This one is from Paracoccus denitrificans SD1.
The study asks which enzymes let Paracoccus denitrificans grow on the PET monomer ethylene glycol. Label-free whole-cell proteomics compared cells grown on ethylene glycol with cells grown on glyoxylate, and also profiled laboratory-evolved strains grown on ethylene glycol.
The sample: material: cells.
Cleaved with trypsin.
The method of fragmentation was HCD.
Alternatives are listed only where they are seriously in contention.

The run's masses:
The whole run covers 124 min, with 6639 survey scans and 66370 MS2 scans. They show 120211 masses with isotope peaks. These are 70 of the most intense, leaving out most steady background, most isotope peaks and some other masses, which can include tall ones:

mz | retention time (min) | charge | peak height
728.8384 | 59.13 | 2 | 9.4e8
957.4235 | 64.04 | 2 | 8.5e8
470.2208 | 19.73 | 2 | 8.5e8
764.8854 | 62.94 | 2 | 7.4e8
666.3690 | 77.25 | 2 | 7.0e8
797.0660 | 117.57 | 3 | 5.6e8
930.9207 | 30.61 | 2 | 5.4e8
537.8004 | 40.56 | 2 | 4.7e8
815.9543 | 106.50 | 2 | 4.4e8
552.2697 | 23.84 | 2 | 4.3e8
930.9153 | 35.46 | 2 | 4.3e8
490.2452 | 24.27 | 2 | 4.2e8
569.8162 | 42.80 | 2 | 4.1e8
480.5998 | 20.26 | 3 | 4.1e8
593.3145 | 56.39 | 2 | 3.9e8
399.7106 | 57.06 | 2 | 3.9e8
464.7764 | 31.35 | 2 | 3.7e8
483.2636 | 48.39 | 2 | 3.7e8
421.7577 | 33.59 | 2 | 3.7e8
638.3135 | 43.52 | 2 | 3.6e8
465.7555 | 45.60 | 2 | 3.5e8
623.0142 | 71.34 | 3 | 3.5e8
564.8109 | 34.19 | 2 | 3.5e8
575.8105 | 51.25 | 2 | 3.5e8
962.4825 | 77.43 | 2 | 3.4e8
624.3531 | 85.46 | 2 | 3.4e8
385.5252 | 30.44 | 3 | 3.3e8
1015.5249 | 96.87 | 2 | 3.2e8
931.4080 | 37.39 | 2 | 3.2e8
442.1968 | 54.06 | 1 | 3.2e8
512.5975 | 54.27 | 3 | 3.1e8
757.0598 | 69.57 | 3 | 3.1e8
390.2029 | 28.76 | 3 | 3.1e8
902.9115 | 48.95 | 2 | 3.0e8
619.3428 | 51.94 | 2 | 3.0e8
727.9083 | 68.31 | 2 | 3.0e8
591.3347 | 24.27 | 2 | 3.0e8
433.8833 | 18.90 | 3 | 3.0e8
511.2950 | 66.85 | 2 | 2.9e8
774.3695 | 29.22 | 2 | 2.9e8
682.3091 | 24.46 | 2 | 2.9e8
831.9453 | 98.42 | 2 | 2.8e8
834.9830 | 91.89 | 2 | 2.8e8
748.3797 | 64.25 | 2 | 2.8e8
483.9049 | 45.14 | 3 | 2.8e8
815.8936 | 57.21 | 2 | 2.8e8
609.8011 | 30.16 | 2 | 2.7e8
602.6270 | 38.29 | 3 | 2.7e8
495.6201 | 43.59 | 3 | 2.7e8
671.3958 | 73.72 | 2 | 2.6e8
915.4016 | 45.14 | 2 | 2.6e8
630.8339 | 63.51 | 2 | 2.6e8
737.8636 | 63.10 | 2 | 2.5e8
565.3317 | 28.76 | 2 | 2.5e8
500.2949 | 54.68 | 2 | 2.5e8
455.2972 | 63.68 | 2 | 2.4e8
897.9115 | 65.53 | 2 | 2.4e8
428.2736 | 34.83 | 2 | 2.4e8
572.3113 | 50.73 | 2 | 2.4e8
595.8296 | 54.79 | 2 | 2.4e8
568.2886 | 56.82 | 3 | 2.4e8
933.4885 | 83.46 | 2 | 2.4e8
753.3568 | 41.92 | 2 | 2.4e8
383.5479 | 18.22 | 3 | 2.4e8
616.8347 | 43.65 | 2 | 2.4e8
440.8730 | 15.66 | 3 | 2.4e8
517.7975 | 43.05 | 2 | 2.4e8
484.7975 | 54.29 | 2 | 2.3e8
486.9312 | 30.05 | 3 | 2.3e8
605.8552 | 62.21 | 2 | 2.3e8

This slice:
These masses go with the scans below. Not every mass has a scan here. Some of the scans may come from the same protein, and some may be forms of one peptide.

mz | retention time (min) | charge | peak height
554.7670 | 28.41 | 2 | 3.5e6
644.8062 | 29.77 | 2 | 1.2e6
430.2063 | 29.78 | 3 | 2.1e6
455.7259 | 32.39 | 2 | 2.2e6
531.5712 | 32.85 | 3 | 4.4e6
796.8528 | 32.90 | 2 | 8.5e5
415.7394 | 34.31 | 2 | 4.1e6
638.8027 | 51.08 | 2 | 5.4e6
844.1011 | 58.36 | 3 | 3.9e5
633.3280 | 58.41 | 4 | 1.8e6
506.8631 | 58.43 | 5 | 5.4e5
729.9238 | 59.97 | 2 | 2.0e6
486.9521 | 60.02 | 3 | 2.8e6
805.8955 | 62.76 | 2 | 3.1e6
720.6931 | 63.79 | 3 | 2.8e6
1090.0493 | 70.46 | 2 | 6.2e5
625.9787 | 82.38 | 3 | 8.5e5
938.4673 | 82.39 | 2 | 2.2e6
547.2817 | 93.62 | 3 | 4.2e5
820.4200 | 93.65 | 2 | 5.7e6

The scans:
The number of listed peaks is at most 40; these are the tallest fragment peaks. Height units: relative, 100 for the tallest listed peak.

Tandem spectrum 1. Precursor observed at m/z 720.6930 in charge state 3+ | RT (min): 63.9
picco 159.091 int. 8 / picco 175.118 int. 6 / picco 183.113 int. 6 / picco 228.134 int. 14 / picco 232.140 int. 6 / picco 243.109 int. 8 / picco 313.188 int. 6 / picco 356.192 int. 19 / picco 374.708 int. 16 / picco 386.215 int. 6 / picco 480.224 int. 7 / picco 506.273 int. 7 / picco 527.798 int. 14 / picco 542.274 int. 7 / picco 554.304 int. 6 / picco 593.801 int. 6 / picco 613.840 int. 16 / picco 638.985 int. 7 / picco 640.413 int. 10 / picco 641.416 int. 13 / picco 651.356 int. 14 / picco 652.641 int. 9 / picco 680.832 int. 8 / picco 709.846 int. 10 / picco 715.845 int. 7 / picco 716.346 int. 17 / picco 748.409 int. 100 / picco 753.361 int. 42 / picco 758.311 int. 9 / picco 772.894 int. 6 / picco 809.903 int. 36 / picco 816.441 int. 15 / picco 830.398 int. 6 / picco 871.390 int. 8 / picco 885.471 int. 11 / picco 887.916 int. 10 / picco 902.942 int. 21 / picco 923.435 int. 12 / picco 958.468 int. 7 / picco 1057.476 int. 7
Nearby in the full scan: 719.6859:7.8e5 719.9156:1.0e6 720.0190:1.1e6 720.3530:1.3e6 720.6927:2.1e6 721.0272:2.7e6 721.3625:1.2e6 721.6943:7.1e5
Fragment ions: 175.118 = y1 +R; 232.140 = y2 +G; 386.215 = y4 +PG; 554.304 = y6 +PA; 651.356 = y7 +P; 748.409 = y8 +P; 374.708 = y8^2; 885.471 = y9 +H; 593.801 = y12^2 +TEA; 709.846 = y14^2 +TM; 753.361 = y15^2 +S; 809.903 = y16^2 +L; 902.942 = y17^2 +W; 228.134 = b2 +LN; 356.192 = b3 +Q; 542.274 = b4 +W; 243.109 = int(NQ); 159.091 = Imm-W
Proposed peptides:
* LNQWLSTMTEAHPPPAPGGR (99%)

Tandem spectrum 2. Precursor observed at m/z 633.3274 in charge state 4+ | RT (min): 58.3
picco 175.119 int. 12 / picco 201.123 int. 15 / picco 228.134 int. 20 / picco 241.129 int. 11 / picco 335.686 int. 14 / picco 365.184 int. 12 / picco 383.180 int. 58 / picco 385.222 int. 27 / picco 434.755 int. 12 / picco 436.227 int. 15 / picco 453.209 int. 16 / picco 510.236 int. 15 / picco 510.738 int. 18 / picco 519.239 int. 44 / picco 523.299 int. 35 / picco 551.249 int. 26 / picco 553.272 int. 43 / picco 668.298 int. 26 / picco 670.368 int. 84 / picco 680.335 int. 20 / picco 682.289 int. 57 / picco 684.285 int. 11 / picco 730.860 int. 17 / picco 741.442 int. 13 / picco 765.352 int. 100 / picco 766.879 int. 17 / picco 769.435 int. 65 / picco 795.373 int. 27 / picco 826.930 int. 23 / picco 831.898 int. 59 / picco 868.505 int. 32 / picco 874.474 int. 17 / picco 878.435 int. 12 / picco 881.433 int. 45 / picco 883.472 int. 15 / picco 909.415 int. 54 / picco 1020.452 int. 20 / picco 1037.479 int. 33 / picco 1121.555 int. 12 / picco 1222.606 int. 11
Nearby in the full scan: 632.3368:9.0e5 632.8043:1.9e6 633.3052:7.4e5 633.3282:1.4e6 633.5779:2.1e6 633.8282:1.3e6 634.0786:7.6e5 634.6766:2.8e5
Fragment ions: 175.119 = y1 +R; 553.272 = y4 +SYQ; 668.298 = y5 +D; 765.352 = y6 +P; 383.180 = y6^2; 878.435 = y7 +L; 1121.555 = y9 +DK; 1222.606 = y10 +T; 680.335 = y11^2 +H; 730.860 = y12^2 +T; 831.898 = y14^2 +MA; 881.433 = y15^2 +V; 523.299 = b5; 670.368 = b6 +F; 335.686 = b6^2; 769.435 = b7 +V; 385.222 = b7^2; 868.505 = b8 +V; 434.755 = b8^2; 826.930 = b15^2; 883.472 = b16^2 +L; 241.129 = b2-NH3; 874.474 = b16-H2O^2; 741.442 = a7
Proposed peptides:
* TRPPAFVVMATHTDKLPDSYQR (99%)
Likely also present: GGIQNLMDASMK (2+, m/z 632.80): 228.134 = b3; 365.184 = y3; 551.249 = y5; 682.289 = y6; 795.373 = y7; 909.415 = y8; 1037.479 = y9

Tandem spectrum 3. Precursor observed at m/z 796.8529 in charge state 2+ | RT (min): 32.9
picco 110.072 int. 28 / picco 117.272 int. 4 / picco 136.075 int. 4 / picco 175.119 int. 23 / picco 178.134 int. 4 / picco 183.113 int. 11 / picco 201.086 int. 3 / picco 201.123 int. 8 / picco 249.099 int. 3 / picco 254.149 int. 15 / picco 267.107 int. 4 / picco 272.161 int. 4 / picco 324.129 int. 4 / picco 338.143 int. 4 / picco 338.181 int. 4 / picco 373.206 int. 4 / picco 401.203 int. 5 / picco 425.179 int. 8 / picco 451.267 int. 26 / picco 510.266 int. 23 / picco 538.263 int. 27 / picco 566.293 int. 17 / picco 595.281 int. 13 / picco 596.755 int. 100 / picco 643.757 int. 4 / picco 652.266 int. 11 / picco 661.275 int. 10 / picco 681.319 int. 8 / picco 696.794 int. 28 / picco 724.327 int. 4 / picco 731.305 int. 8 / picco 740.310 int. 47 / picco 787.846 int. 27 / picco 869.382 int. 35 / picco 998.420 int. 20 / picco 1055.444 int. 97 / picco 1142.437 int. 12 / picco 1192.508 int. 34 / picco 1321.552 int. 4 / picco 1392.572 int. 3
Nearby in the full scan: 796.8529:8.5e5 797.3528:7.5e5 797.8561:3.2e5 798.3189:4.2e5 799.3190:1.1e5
Fragment ions: 175.119 = y1 +R; 338.181 = y2 +Y; 451.267 = y3 +L; 566.293 = y4 +D; 681.319 = y5 +D; 869.382 = y7 +GM; 998.420 = y8 +E; 1055.444 = y9 +G; 1192.508 = y10 +H; 596.755 = y10^2; 1321.552 = y11 +E; 661.275 = y11^2; 1392.572 = y12 +A; 696.794 = y12^2; 740.310 = y13^2 +S; 201.123 = b2 +IS; 272.161 = b3 +A; 401.203 = b4 +E; 538.263 = b5 +H; 595.281 = b6 +G; 724.327 = b7 +E; 1142.437 = b11; 652.266 = y11-H2O^2; 731.305 = y13-H2O^2; 183.113 = b2-H2O; 254.149 = b3-H2O; 373.206 = a4; 510.266 = a5; 787.846 = prec-H2O^2; 201.086 = int(AE); 249.099 = int(EH-H2O); 267.107 = int(EH); 324.129 = int(EHG); 338.143 = int(AEH); 425.179 = int(SAEH); 110.072 = Imm-H; 136.075 = Imm-Y
Proposed peptides:
* ISAEHGEGMDDLYR (99%)

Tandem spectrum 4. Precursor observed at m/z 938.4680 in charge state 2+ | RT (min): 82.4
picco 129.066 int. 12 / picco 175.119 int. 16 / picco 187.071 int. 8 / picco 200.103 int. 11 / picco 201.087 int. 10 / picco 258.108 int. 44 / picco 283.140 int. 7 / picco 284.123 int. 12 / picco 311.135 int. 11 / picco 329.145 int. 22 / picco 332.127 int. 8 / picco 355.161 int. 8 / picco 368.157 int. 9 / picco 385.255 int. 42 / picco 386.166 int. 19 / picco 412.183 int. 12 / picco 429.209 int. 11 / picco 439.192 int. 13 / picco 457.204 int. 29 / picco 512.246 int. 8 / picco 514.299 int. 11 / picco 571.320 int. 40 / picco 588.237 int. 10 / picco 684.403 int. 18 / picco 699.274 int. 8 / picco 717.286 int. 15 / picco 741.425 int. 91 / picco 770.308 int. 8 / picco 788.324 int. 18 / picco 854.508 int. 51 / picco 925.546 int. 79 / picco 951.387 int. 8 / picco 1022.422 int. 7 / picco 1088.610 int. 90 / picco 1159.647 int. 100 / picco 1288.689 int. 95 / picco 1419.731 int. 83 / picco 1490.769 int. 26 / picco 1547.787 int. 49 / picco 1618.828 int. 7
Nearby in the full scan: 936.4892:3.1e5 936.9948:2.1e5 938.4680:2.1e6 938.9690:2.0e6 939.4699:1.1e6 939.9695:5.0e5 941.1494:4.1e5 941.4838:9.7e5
Fragment ions: 175.119 = y1 +R; 385.255 = y3 +PL; 514.299 = y4 +E; 571.320 = y5 +G; 684.403 = y6 +L; 741.425 = y7 +G; 854.508 = y8 +L; 925.546 = y9 +A; 1088.610 = y10 +Y; 1159.647 = y11 +A; 1288.689 = y12 +E; 1419.731 = y13 +M; 1490.769 = y14 +A; 1547.787 = y15 +G; 1618.828 = y16 +A; 129.066 = b2 +AG; 258.108 = b3 +E; 329.145 = b4 +A; 386.166 = b5 +G; 457.204 = b6 +A; 717.286 = b8 +ME; 788.324 = b9 +A; 951.387 = b10 +Y; 1022.422 = b11 +A; 311.135 = b4-H2O; 368.157 = b5-H2O; 439.192 = b6-H2O; 699.274 = b8-H2O; 770.308 = b9-H2O; 429.209 = a6; 187.071 = int(GE); 200.103 = int(AGA); 201.087 = int(EA); 284.123 = int(GEP); 332.127 = int(AME)
Proposed peptides:
* AGEAGAMEAYALGLGEPLR (99%)

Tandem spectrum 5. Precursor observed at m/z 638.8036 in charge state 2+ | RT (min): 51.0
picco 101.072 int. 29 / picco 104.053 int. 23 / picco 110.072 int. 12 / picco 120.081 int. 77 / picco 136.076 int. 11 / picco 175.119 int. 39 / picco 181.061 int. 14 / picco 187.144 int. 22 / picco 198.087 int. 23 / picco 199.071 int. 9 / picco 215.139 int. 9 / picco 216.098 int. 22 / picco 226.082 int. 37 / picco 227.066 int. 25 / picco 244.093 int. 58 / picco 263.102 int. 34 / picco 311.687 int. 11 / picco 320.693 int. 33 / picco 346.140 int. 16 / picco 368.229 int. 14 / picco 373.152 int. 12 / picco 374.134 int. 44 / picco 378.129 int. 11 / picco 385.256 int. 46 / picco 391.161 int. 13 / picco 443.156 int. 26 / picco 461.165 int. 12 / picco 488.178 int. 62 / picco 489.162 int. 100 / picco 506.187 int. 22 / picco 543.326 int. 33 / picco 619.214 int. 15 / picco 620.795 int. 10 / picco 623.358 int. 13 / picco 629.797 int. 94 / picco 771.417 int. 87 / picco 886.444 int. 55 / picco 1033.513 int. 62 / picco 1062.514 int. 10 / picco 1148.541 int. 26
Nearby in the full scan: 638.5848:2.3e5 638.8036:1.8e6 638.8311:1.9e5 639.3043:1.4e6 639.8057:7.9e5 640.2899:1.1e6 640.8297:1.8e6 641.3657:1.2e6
Fragment ions: 175.119 = y1 +R; 385.256 = y3 +PI; 543.326 = y5 +GT; 320.693 = y6^2 +P; 771.417 = y7 +M; 886.444 = y8 +D; 1033.513 = y9 +F; 1148.541 = y10 +D; 244.093 = b2 +QD; 391.161 = b3 +F; 506.187 = b4 +D; 368.229 = y3-NH3; 311.687 = y6-H2O^2; 226.082 = b2-H2O; 227.066 = b2-NH3; 373.152 = b3-H2O; 374.134 = b3-NH3; 488.178 = b4-H2O; 489.162 = b4-NH3; 619.214 = b5-H2O; 101.072 = a1; 216.098 = a2; 629.797 = prec-H2O^2; 263.102 = int(DF); 378.129 = int(DFD); 104.053 = Imm-M; 120.081 = Imm-F
Proposed peptides:
* QDFDMPGTPIR (99%)

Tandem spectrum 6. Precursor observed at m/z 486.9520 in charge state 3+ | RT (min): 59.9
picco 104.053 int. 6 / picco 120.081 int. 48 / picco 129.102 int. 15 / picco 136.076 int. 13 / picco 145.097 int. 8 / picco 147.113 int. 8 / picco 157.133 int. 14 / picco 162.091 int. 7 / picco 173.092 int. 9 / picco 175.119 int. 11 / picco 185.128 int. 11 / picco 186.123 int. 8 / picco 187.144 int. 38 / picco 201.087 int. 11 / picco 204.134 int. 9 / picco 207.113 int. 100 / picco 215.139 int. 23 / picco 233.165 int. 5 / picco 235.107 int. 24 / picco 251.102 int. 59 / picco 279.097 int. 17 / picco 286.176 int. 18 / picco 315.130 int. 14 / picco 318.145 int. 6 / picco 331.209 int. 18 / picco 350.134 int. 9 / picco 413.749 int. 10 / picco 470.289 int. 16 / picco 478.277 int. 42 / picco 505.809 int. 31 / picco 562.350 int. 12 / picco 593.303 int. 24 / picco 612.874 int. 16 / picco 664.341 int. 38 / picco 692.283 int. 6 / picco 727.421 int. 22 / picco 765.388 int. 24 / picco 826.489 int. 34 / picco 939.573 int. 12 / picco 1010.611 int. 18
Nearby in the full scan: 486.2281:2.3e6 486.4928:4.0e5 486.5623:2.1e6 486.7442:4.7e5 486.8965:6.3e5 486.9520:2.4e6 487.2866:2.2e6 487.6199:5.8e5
Fragment ions: 147.113 = y1 +K; 204.134 = y2 +G; 727.421 = y7; 826.489 = y8 +V; 413.749 = y8^2; 939.573 = y9 +I; 470.289 = y9^2; 1010.611 = y10 +A; 505.809 = y10^2; 562.350 = y11^2 +L; 612.874 = y12^2 +T; 235.107 = b2 +SF; 129.102 = y1-H2O; 186.123 = y2-H2O; 286.176 = y3-NH3; 318.145 = b3-H2O; 207.113 = a2; 157.133 = int(LA-CO); 185.128 = int(LA); 187.144 = int(TL-CO); 215.139 = int(TL); 120.081 = Imm-F
Proposed peptides:
* SFTLAIVGRPNVGK (99%)
Likely also present: DYAENVTADFGVR (3+, m/z 486.23): 175.119 = y1; 279.097 = b2; 331.209 = y3; 350.134 = b3; 478.277 = y4; 593.303 = y5; 664.341 = y6; 692.283 = b6; 765.388 = y7

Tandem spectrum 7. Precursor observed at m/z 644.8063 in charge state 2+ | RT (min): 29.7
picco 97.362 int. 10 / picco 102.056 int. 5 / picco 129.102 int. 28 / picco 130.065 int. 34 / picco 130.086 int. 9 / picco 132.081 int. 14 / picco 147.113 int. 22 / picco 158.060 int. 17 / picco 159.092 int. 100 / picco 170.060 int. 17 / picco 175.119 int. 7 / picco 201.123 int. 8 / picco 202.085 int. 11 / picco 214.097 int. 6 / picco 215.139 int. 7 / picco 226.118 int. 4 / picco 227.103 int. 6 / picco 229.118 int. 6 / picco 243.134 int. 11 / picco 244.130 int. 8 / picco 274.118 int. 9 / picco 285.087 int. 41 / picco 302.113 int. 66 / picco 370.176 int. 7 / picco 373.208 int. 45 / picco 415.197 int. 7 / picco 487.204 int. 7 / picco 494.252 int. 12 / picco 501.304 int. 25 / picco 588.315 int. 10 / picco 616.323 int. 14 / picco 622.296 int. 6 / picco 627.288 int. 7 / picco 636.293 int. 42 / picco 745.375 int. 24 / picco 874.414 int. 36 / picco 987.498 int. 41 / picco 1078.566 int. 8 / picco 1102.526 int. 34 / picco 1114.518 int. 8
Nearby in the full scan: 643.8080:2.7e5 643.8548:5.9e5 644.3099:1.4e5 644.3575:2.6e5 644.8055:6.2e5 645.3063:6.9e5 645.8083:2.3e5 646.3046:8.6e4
Fragment ions: 147.113 = y1 +K; 373.208 = y3 +PE; 501.304 = y4 +K; 616.323 = y5 +D; 745.375 = y6 +E; 874.414 = y7 +E; 987.498 = y8 +L; 494.252 = y8^2; 1102.526 = y9 +D; 302.113 = b2 +WD; 415.197 = b3 +L; 129.102 = y1-H2O; 130.086 = y1-NH3; 274.118 = a2; 636.293 = prec-NH3^2; 201.123 = int(DL-CO); 215.139 = int(LE-CO); 227.103 = int(PE); 229.118 = int(DL); 243.134 = int(LE); 244.130 = int(DK); 487.204 = int(DLEE); 102.056 = Imm-E; 159.092 = Imm-W
Proposed peptides:
* WDLEEDKPEK (99%)

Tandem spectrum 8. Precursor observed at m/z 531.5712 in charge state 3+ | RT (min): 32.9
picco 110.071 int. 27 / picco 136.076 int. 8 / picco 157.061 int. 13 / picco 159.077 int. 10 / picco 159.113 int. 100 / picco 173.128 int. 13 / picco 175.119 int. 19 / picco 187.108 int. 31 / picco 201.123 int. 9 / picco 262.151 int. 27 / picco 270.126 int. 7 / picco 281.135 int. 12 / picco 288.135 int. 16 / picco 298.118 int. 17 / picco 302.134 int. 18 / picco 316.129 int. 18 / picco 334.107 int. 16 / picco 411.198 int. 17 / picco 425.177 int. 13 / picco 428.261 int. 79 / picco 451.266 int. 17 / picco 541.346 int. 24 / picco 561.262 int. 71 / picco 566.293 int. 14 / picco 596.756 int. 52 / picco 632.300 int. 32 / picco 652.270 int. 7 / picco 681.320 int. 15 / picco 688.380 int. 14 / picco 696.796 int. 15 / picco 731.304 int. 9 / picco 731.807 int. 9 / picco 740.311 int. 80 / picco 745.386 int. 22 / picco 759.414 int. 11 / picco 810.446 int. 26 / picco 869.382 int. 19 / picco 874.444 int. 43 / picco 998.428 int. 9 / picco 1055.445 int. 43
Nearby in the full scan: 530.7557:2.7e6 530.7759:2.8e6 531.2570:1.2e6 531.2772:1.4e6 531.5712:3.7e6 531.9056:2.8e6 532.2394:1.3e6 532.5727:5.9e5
The same neutral mass as scan 3, at another charge and at about the same time. Shared peaks include that scan's y4, y5, y7, y8, y9, y10^2, y12^2 and y13^2.
Fragment ions: 175.119 = y1 +R; 451.266 = y3 +LY; 566.293 = y4 +D; 681.320 = y5 +D; 869.382 = y7 +GM; 998.428 = y8 +E; 1055.445 = y9 +G; 596.756 = y10^2 +H; 696.796 = y12^2 +AE; 740.311 = y13^2 +S; 201.123 = b2 +IS; 652.270 = y11-H2O^2; 731.304 = y13-H2O^2; 173.128 = a2; 425.177 = int(SAEH); 110.071 = Imm-H; 136.076 = Imm-Y; 731.807 = y13-H2O^2 M+1
Proposed peptides:
* ISAEHGEGMDDLYR (99%)
Likely also present: SVDAM(ox)IPVGR (2+, m/z 530.78): 187.108 = b2; 302.134 = b3; 428.261 = y4; 541.346 = y5; 688.380 = y6; 759.414 = y7; 874.444 = y8

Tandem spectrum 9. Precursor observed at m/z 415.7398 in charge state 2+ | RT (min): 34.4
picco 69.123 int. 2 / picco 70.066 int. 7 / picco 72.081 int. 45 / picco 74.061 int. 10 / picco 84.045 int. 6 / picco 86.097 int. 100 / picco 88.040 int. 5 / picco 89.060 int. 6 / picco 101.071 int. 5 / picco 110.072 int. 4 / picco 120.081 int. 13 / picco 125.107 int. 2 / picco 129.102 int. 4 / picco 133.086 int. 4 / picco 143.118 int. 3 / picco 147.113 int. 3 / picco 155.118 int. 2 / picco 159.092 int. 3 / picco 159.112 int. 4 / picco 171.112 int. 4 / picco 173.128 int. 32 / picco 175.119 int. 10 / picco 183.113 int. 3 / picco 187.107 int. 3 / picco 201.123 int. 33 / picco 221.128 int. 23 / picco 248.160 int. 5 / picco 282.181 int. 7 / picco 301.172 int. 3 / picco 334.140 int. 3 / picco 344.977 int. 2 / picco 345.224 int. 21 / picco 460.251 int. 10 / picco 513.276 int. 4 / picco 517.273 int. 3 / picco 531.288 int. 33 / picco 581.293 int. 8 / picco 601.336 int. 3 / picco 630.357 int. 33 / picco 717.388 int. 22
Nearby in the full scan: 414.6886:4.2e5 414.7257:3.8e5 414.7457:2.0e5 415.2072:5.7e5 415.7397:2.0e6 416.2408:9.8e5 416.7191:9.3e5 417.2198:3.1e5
Fragment ions: 175.119 = y1 +R; 345.224 = y3 +GL; 460.251 = y4 +D; 531.288 = y5 +A; 630.357 = y6 +V; 717.388 = y7 +S; 201.123 = b2 +LS; 513.276 = y5-H2O; 183.113 = b2-H2O; 282.181 = b3-H2O; 173.128 = a2; 143.118 = int(VA-CO); 159.112 = int(SV-CO); 171.112 = int(VA); 187.107 = int(SV); 72.081 = Imm-V; 86.097 = Imm-L/I; 88.040 = Imm-D
Proposed peptides:
* LSVADGLR (99%)

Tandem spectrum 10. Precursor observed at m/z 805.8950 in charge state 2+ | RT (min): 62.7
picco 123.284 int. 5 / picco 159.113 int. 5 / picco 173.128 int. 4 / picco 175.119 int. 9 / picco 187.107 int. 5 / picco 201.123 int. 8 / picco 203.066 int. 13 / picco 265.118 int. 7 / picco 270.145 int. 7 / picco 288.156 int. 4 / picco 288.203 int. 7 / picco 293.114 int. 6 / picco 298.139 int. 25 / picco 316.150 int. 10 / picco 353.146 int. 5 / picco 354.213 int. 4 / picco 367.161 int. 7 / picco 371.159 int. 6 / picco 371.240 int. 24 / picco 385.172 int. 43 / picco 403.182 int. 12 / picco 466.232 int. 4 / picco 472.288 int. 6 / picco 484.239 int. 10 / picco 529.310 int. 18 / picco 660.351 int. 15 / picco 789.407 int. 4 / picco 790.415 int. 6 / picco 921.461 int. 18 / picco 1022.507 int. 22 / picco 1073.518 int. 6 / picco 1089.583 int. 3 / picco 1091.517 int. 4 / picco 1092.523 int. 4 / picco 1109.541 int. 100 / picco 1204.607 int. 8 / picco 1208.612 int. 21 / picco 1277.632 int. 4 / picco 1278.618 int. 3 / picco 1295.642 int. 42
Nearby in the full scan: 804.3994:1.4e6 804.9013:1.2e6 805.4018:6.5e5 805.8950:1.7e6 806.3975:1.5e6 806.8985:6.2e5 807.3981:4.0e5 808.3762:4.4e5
Fragment ions: 175.119 = y1 +R; 371.240 = y3 +PV; 472.288 = y4 +T; 529.310 = y5 +G; 660.351 = y6 +M; 921.461 = y8 +NF; 1022.507 = y9 +T; 1109.541 = y10 +S; 1208.612 = y11 +V; 1295.642 = y12 +S; 203.066 = b2 +DS; 316.150 = b3 +I; 403.182 = b4 +S; 354.213 = y3-NH3; 789.407 = y7-H2O; 1092.523 = y10-NH3; 1277.632 = y12-H2O; 1278.618 = y12-NH3; 298.139 = b3-H2O; 385.172 = b4-H2O; 484.239 = b5-H2O; 288.156 = a3; 159.113 = int(SV-CO); 173.128 = int(SI-CO); 187.107 = int(SV); 201.123 = int(SI)
Proposed peptides:
* DSISVSTNFMGTPVR (99%)

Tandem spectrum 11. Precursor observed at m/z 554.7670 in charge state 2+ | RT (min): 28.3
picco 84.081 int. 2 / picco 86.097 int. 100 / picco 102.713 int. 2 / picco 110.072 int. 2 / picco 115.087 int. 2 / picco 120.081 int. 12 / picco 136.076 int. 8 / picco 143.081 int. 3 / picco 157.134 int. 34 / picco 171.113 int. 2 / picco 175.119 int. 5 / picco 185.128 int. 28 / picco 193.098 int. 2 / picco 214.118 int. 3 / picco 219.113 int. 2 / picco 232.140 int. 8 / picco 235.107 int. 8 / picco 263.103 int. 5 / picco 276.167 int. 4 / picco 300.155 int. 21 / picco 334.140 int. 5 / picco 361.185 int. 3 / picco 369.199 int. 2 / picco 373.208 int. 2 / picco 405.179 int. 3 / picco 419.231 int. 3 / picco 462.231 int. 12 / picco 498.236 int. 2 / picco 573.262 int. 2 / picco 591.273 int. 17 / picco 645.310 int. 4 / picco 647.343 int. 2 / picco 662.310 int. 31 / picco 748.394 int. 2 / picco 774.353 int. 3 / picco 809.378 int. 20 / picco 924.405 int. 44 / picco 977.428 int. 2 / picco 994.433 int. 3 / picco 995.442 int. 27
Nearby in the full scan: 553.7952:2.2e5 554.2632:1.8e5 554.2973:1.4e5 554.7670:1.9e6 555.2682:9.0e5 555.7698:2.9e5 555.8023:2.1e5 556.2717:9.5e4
Fragment ions: 175.119 = y1 +R; 232.140 = y2 +G; 361.185 = y3 +E; 462.231 = y4 +T; 591.273 = y5 +E; 662.310 = y6 +A; 809.378 = y7 +F; 924.405 = y8 +D; 995.442 = y9 +A; 185.128 = b2 +IA; 300.155 = b3 +D; 573.262 = y5-H2O; 977.428 = y9-H2O; 157.134 = a2; 219.113 = int(FA); 235.107 = int(DF-CO); 263.103 = int(DF); 334.140 = int(ADF); 405.179 = int(ADFA); 86.097 = Imm-L/I; 120.081 = Imm-F
Proposed peptides:
* IADFAETEGR (99%)
Likely also present: LGYEFEGHR (2+, m/z 554.26): 171.113 = b2; 369.199 = y3; 645.310 = y5; 774.353 = y6; 994.433 = y8

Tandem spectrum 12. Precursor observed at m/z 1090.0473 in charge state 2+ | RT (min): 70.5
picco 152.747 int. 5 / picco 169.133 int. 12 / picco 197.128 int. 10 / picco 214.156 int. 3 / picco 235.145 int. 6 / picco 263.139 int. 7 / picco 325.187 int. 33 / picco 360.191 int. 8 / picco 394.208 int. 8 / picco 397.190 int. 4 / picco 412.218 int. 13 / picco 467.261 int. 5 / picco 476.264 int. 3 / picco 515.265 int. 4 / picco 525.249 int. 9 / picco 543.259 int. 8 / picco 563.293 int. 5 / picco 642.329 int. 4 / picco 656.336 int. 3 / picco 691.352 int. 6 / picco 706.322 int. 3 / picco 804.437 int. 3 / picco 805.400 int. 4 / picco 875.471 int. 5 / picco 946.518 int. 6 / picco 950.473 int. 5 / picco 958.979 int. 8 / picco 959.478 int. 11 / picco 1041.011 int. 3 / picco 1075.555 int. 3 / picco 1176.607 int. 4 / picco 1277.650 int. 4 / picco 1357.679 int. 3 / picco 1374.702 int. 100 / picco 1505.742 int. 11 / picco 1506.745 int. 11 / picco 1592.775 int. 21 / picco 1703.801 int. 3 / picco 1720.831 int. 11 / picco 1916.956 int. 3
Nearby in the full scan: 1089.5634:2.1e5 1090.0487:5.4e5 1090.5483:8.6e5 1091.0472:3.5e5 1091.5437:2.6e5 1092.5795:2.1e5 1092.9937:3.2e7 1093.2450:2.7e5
Fragment ions: 476.264 = y4; 563.293 = y5 +S; 691.352 = y6 +Q; 804.437 = y7 +I; 875.471 = y8 +A; 946.518 = y9 +A; 1075.555 = y10 +E; 1176.607 = y11 +T; 1277.650 = y12 +T; 1374.702 = y13 +P; 1505.742 = y14 +M; 1592.775 = y15 +S; 1720.831 = y16 +Q; 1916.956 = y18 +PV; 958.979 = y18^2; 263.139 = b2 +VY; 360.191 = b3 +P; 805.400 = b7; 1357.679 = y13-NH3; 950.473 = y18-NH3^2; 656.336 = b6-H2O; 235.145 = a2; 169.133 = int(PV-CO); 197.128 = int(PV); 325.187 = int(PVQ); 412.218 = int(PVQS); 543.259 = int(PVQSM); 959.478 = y18^2 M+1; 1506.745 = y14 M+1
Proposed peptides:
* VYPVQSMPTTEAAIQSGPFR (99%)

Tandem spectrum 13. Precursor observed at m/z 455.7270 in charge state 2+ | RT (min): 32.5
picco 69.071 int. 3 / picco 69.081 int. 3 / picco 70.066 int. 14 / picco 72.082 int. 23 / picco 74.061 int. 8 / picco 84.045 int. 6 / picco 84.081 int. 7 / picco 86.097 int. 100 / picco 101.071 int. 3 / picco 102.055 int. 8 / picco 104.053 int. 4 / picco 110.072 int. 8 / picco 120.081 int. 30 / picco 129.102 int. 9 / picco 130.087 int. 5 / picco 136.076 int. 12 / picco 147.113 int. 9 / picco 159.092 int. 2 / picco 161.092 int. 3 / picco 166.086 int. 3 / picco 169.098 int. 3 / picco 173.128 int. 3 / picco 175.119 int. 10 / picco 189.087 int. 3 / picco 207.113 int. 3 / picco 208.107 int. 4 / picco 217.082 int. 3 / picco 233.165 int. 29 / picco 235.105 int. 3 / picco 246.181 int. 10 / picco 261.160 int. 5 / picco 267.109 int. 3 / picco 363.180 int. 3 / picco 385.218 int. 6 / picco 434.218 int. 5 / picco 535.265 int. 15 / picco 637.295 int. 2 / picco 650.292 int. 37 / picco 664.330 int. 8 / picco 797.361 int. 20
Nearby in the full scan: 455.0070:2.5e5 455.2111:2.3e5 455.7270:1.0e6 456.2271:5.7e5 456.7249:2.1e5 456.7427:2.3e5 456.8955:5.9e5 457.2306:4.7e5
Fragment ions: 175.119 = y1 +R; 363.180 = y3 +GM; 434.218 = y4 +A; 535.265 = y5 +T; 650.292 = y6 +D; 797.361 = y7 +F; 261.160 = b2 +IF; 233.165 = a2; 189.087 = int(DT-CO); 217.082 = int(DT); 74.061 = Imm-T; 86.097 = Imm-L/I; 104.053 = Imm-M; 120.081 = Imm-F
Proposed peptides:
* IFDTAGMR (99%)

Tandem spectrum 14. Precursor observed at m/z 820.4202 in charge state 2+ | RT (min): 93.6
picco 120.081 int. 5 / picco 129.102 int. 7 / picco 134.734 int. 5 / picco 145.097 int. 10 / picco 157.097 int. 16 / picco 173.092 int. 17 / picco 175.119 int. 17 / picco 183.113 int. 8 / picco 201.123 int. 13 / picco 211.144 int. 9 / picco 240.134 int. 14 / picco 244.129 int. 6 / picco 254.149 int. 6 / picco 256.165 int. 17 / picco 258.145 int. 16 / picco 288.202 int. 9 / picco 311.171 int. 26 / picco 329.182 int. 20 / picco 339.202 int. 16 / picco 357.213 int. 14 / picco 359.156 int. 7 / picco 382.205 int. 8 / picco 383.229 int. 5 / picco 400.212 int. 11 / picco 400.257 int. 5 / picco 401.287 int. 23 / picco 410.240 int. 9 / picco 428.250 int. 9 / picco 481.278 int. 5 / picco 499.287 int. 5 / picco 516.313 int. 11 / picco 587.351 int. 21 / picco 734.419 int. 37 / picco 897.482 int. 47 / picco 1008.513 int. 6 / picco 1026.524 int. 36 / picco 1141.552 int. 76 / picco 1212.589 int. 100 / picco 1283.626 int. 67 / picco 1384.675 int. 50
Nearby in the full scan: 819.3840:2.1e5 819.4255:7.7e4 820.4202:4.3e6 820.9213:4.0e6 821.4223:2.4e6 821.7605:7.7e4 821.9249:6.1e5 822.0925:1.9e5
Fragment ions: 175.119 = y1 +R; 288.202 = y2 +L; 401.287 = y3 +I; 516.313 = y4 +D; 587.351 = y5 +A; 734.419 = y6 +F; 897.482 = y7 +Y; 1026.524 = y8 +E; 1141.552 = y9 +D; 1212.589 = y10 +A; 1283.626 = y11 +A; 1384.675 = y12 +T; 157.097 = b2 +VG; 256.165 = b3 +V; 357.213 = b4 +T; 428.250 = b5 +A; 499.287 = b6 +A; 1008.513 = y8-H2O; 339.202 = b4-H2O; 410.240 = b5-H2O; 481.278 = b6-H2O; 129.102 = a2; 400.257 = a5; 145.097 = int(TA-CO); 173.092 = int(TA); 183.113 = int(VT-H2O); 201.123 = int(VT); 240.134 = int(GVT-H2O); 244.129 = int(TAA); 258.145 = int(GVT); 329.182 = int(GVTA); 359.156 = int(TAAD); 120.081 = Imm-F
Proposed peptides:
* VGVTAADEYFADILR (99%)

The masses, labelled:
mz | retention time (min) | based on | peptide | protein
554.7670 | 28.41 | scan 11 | IADFAETEGR | der
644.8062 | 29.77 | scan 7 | WDLEEDKPEK | der
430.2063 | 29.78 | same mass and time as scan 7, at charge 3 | WDLEEDKPEK | der
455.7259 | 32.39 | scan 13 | IFDTAGMR | der
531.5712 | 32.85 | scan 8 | ISAEHGEGMDDLYR | der
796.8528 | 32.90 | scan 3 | ISAEHGEGMDDLYR | der
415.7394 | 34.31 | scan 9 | LSVADGLR | der
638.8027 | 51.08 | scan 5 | QDFDMPGTPIR | der
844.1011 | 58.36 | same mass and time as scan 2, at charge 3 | TRPPAFVVMATHTDKLPDSYQR | der
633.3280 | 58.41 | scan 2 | TRPPAFVVMATHTDKLPDSYQR | der
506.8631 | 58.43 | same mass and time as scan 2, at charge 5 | TRPPAFVVMATHTDKLPDSYQR | der
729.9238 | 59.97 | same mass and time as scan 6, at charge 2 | SFTLAIVGRPNVGK | der
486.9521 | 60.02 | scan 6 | SFTLAIVGRPNVGK | der
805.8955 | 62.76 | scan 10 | DSISVSTNFMGTPVR | der
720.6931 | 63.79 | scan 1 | LNQWLSTMTEAHPPPAPGGR | der
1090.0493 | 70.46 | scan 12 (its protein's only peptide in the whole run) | VYPVQSMPTTEAAIQSGPFR | Cytochrome c-type biogenesis protein CcmF (A1B949) (rests on one peptide)
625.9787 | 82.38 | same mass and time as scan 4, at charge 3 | AGEAGAMEAYALGLGEPLR | der
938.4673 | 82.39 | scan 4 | AGEAGAMEAYALGLGEPLR | der
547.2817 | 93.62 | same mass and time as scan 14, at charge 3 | VGVTAADEYFADILR | der
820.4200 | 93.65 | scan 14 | VGVTAADEYFADILR | der

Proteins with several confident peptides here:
- Scans 1, 2, 3, 4, 5, 6, 7, 8, 9, 10, 11, 13 and 14: 12 peptides of GTPase Der (der, A1B4S0). These scans cover residues 2-15, 94-108, 125-157, 235-257, 269-276, 301-310, 319-328, 382-401, 413-434 and 442-452 of its 489 residues.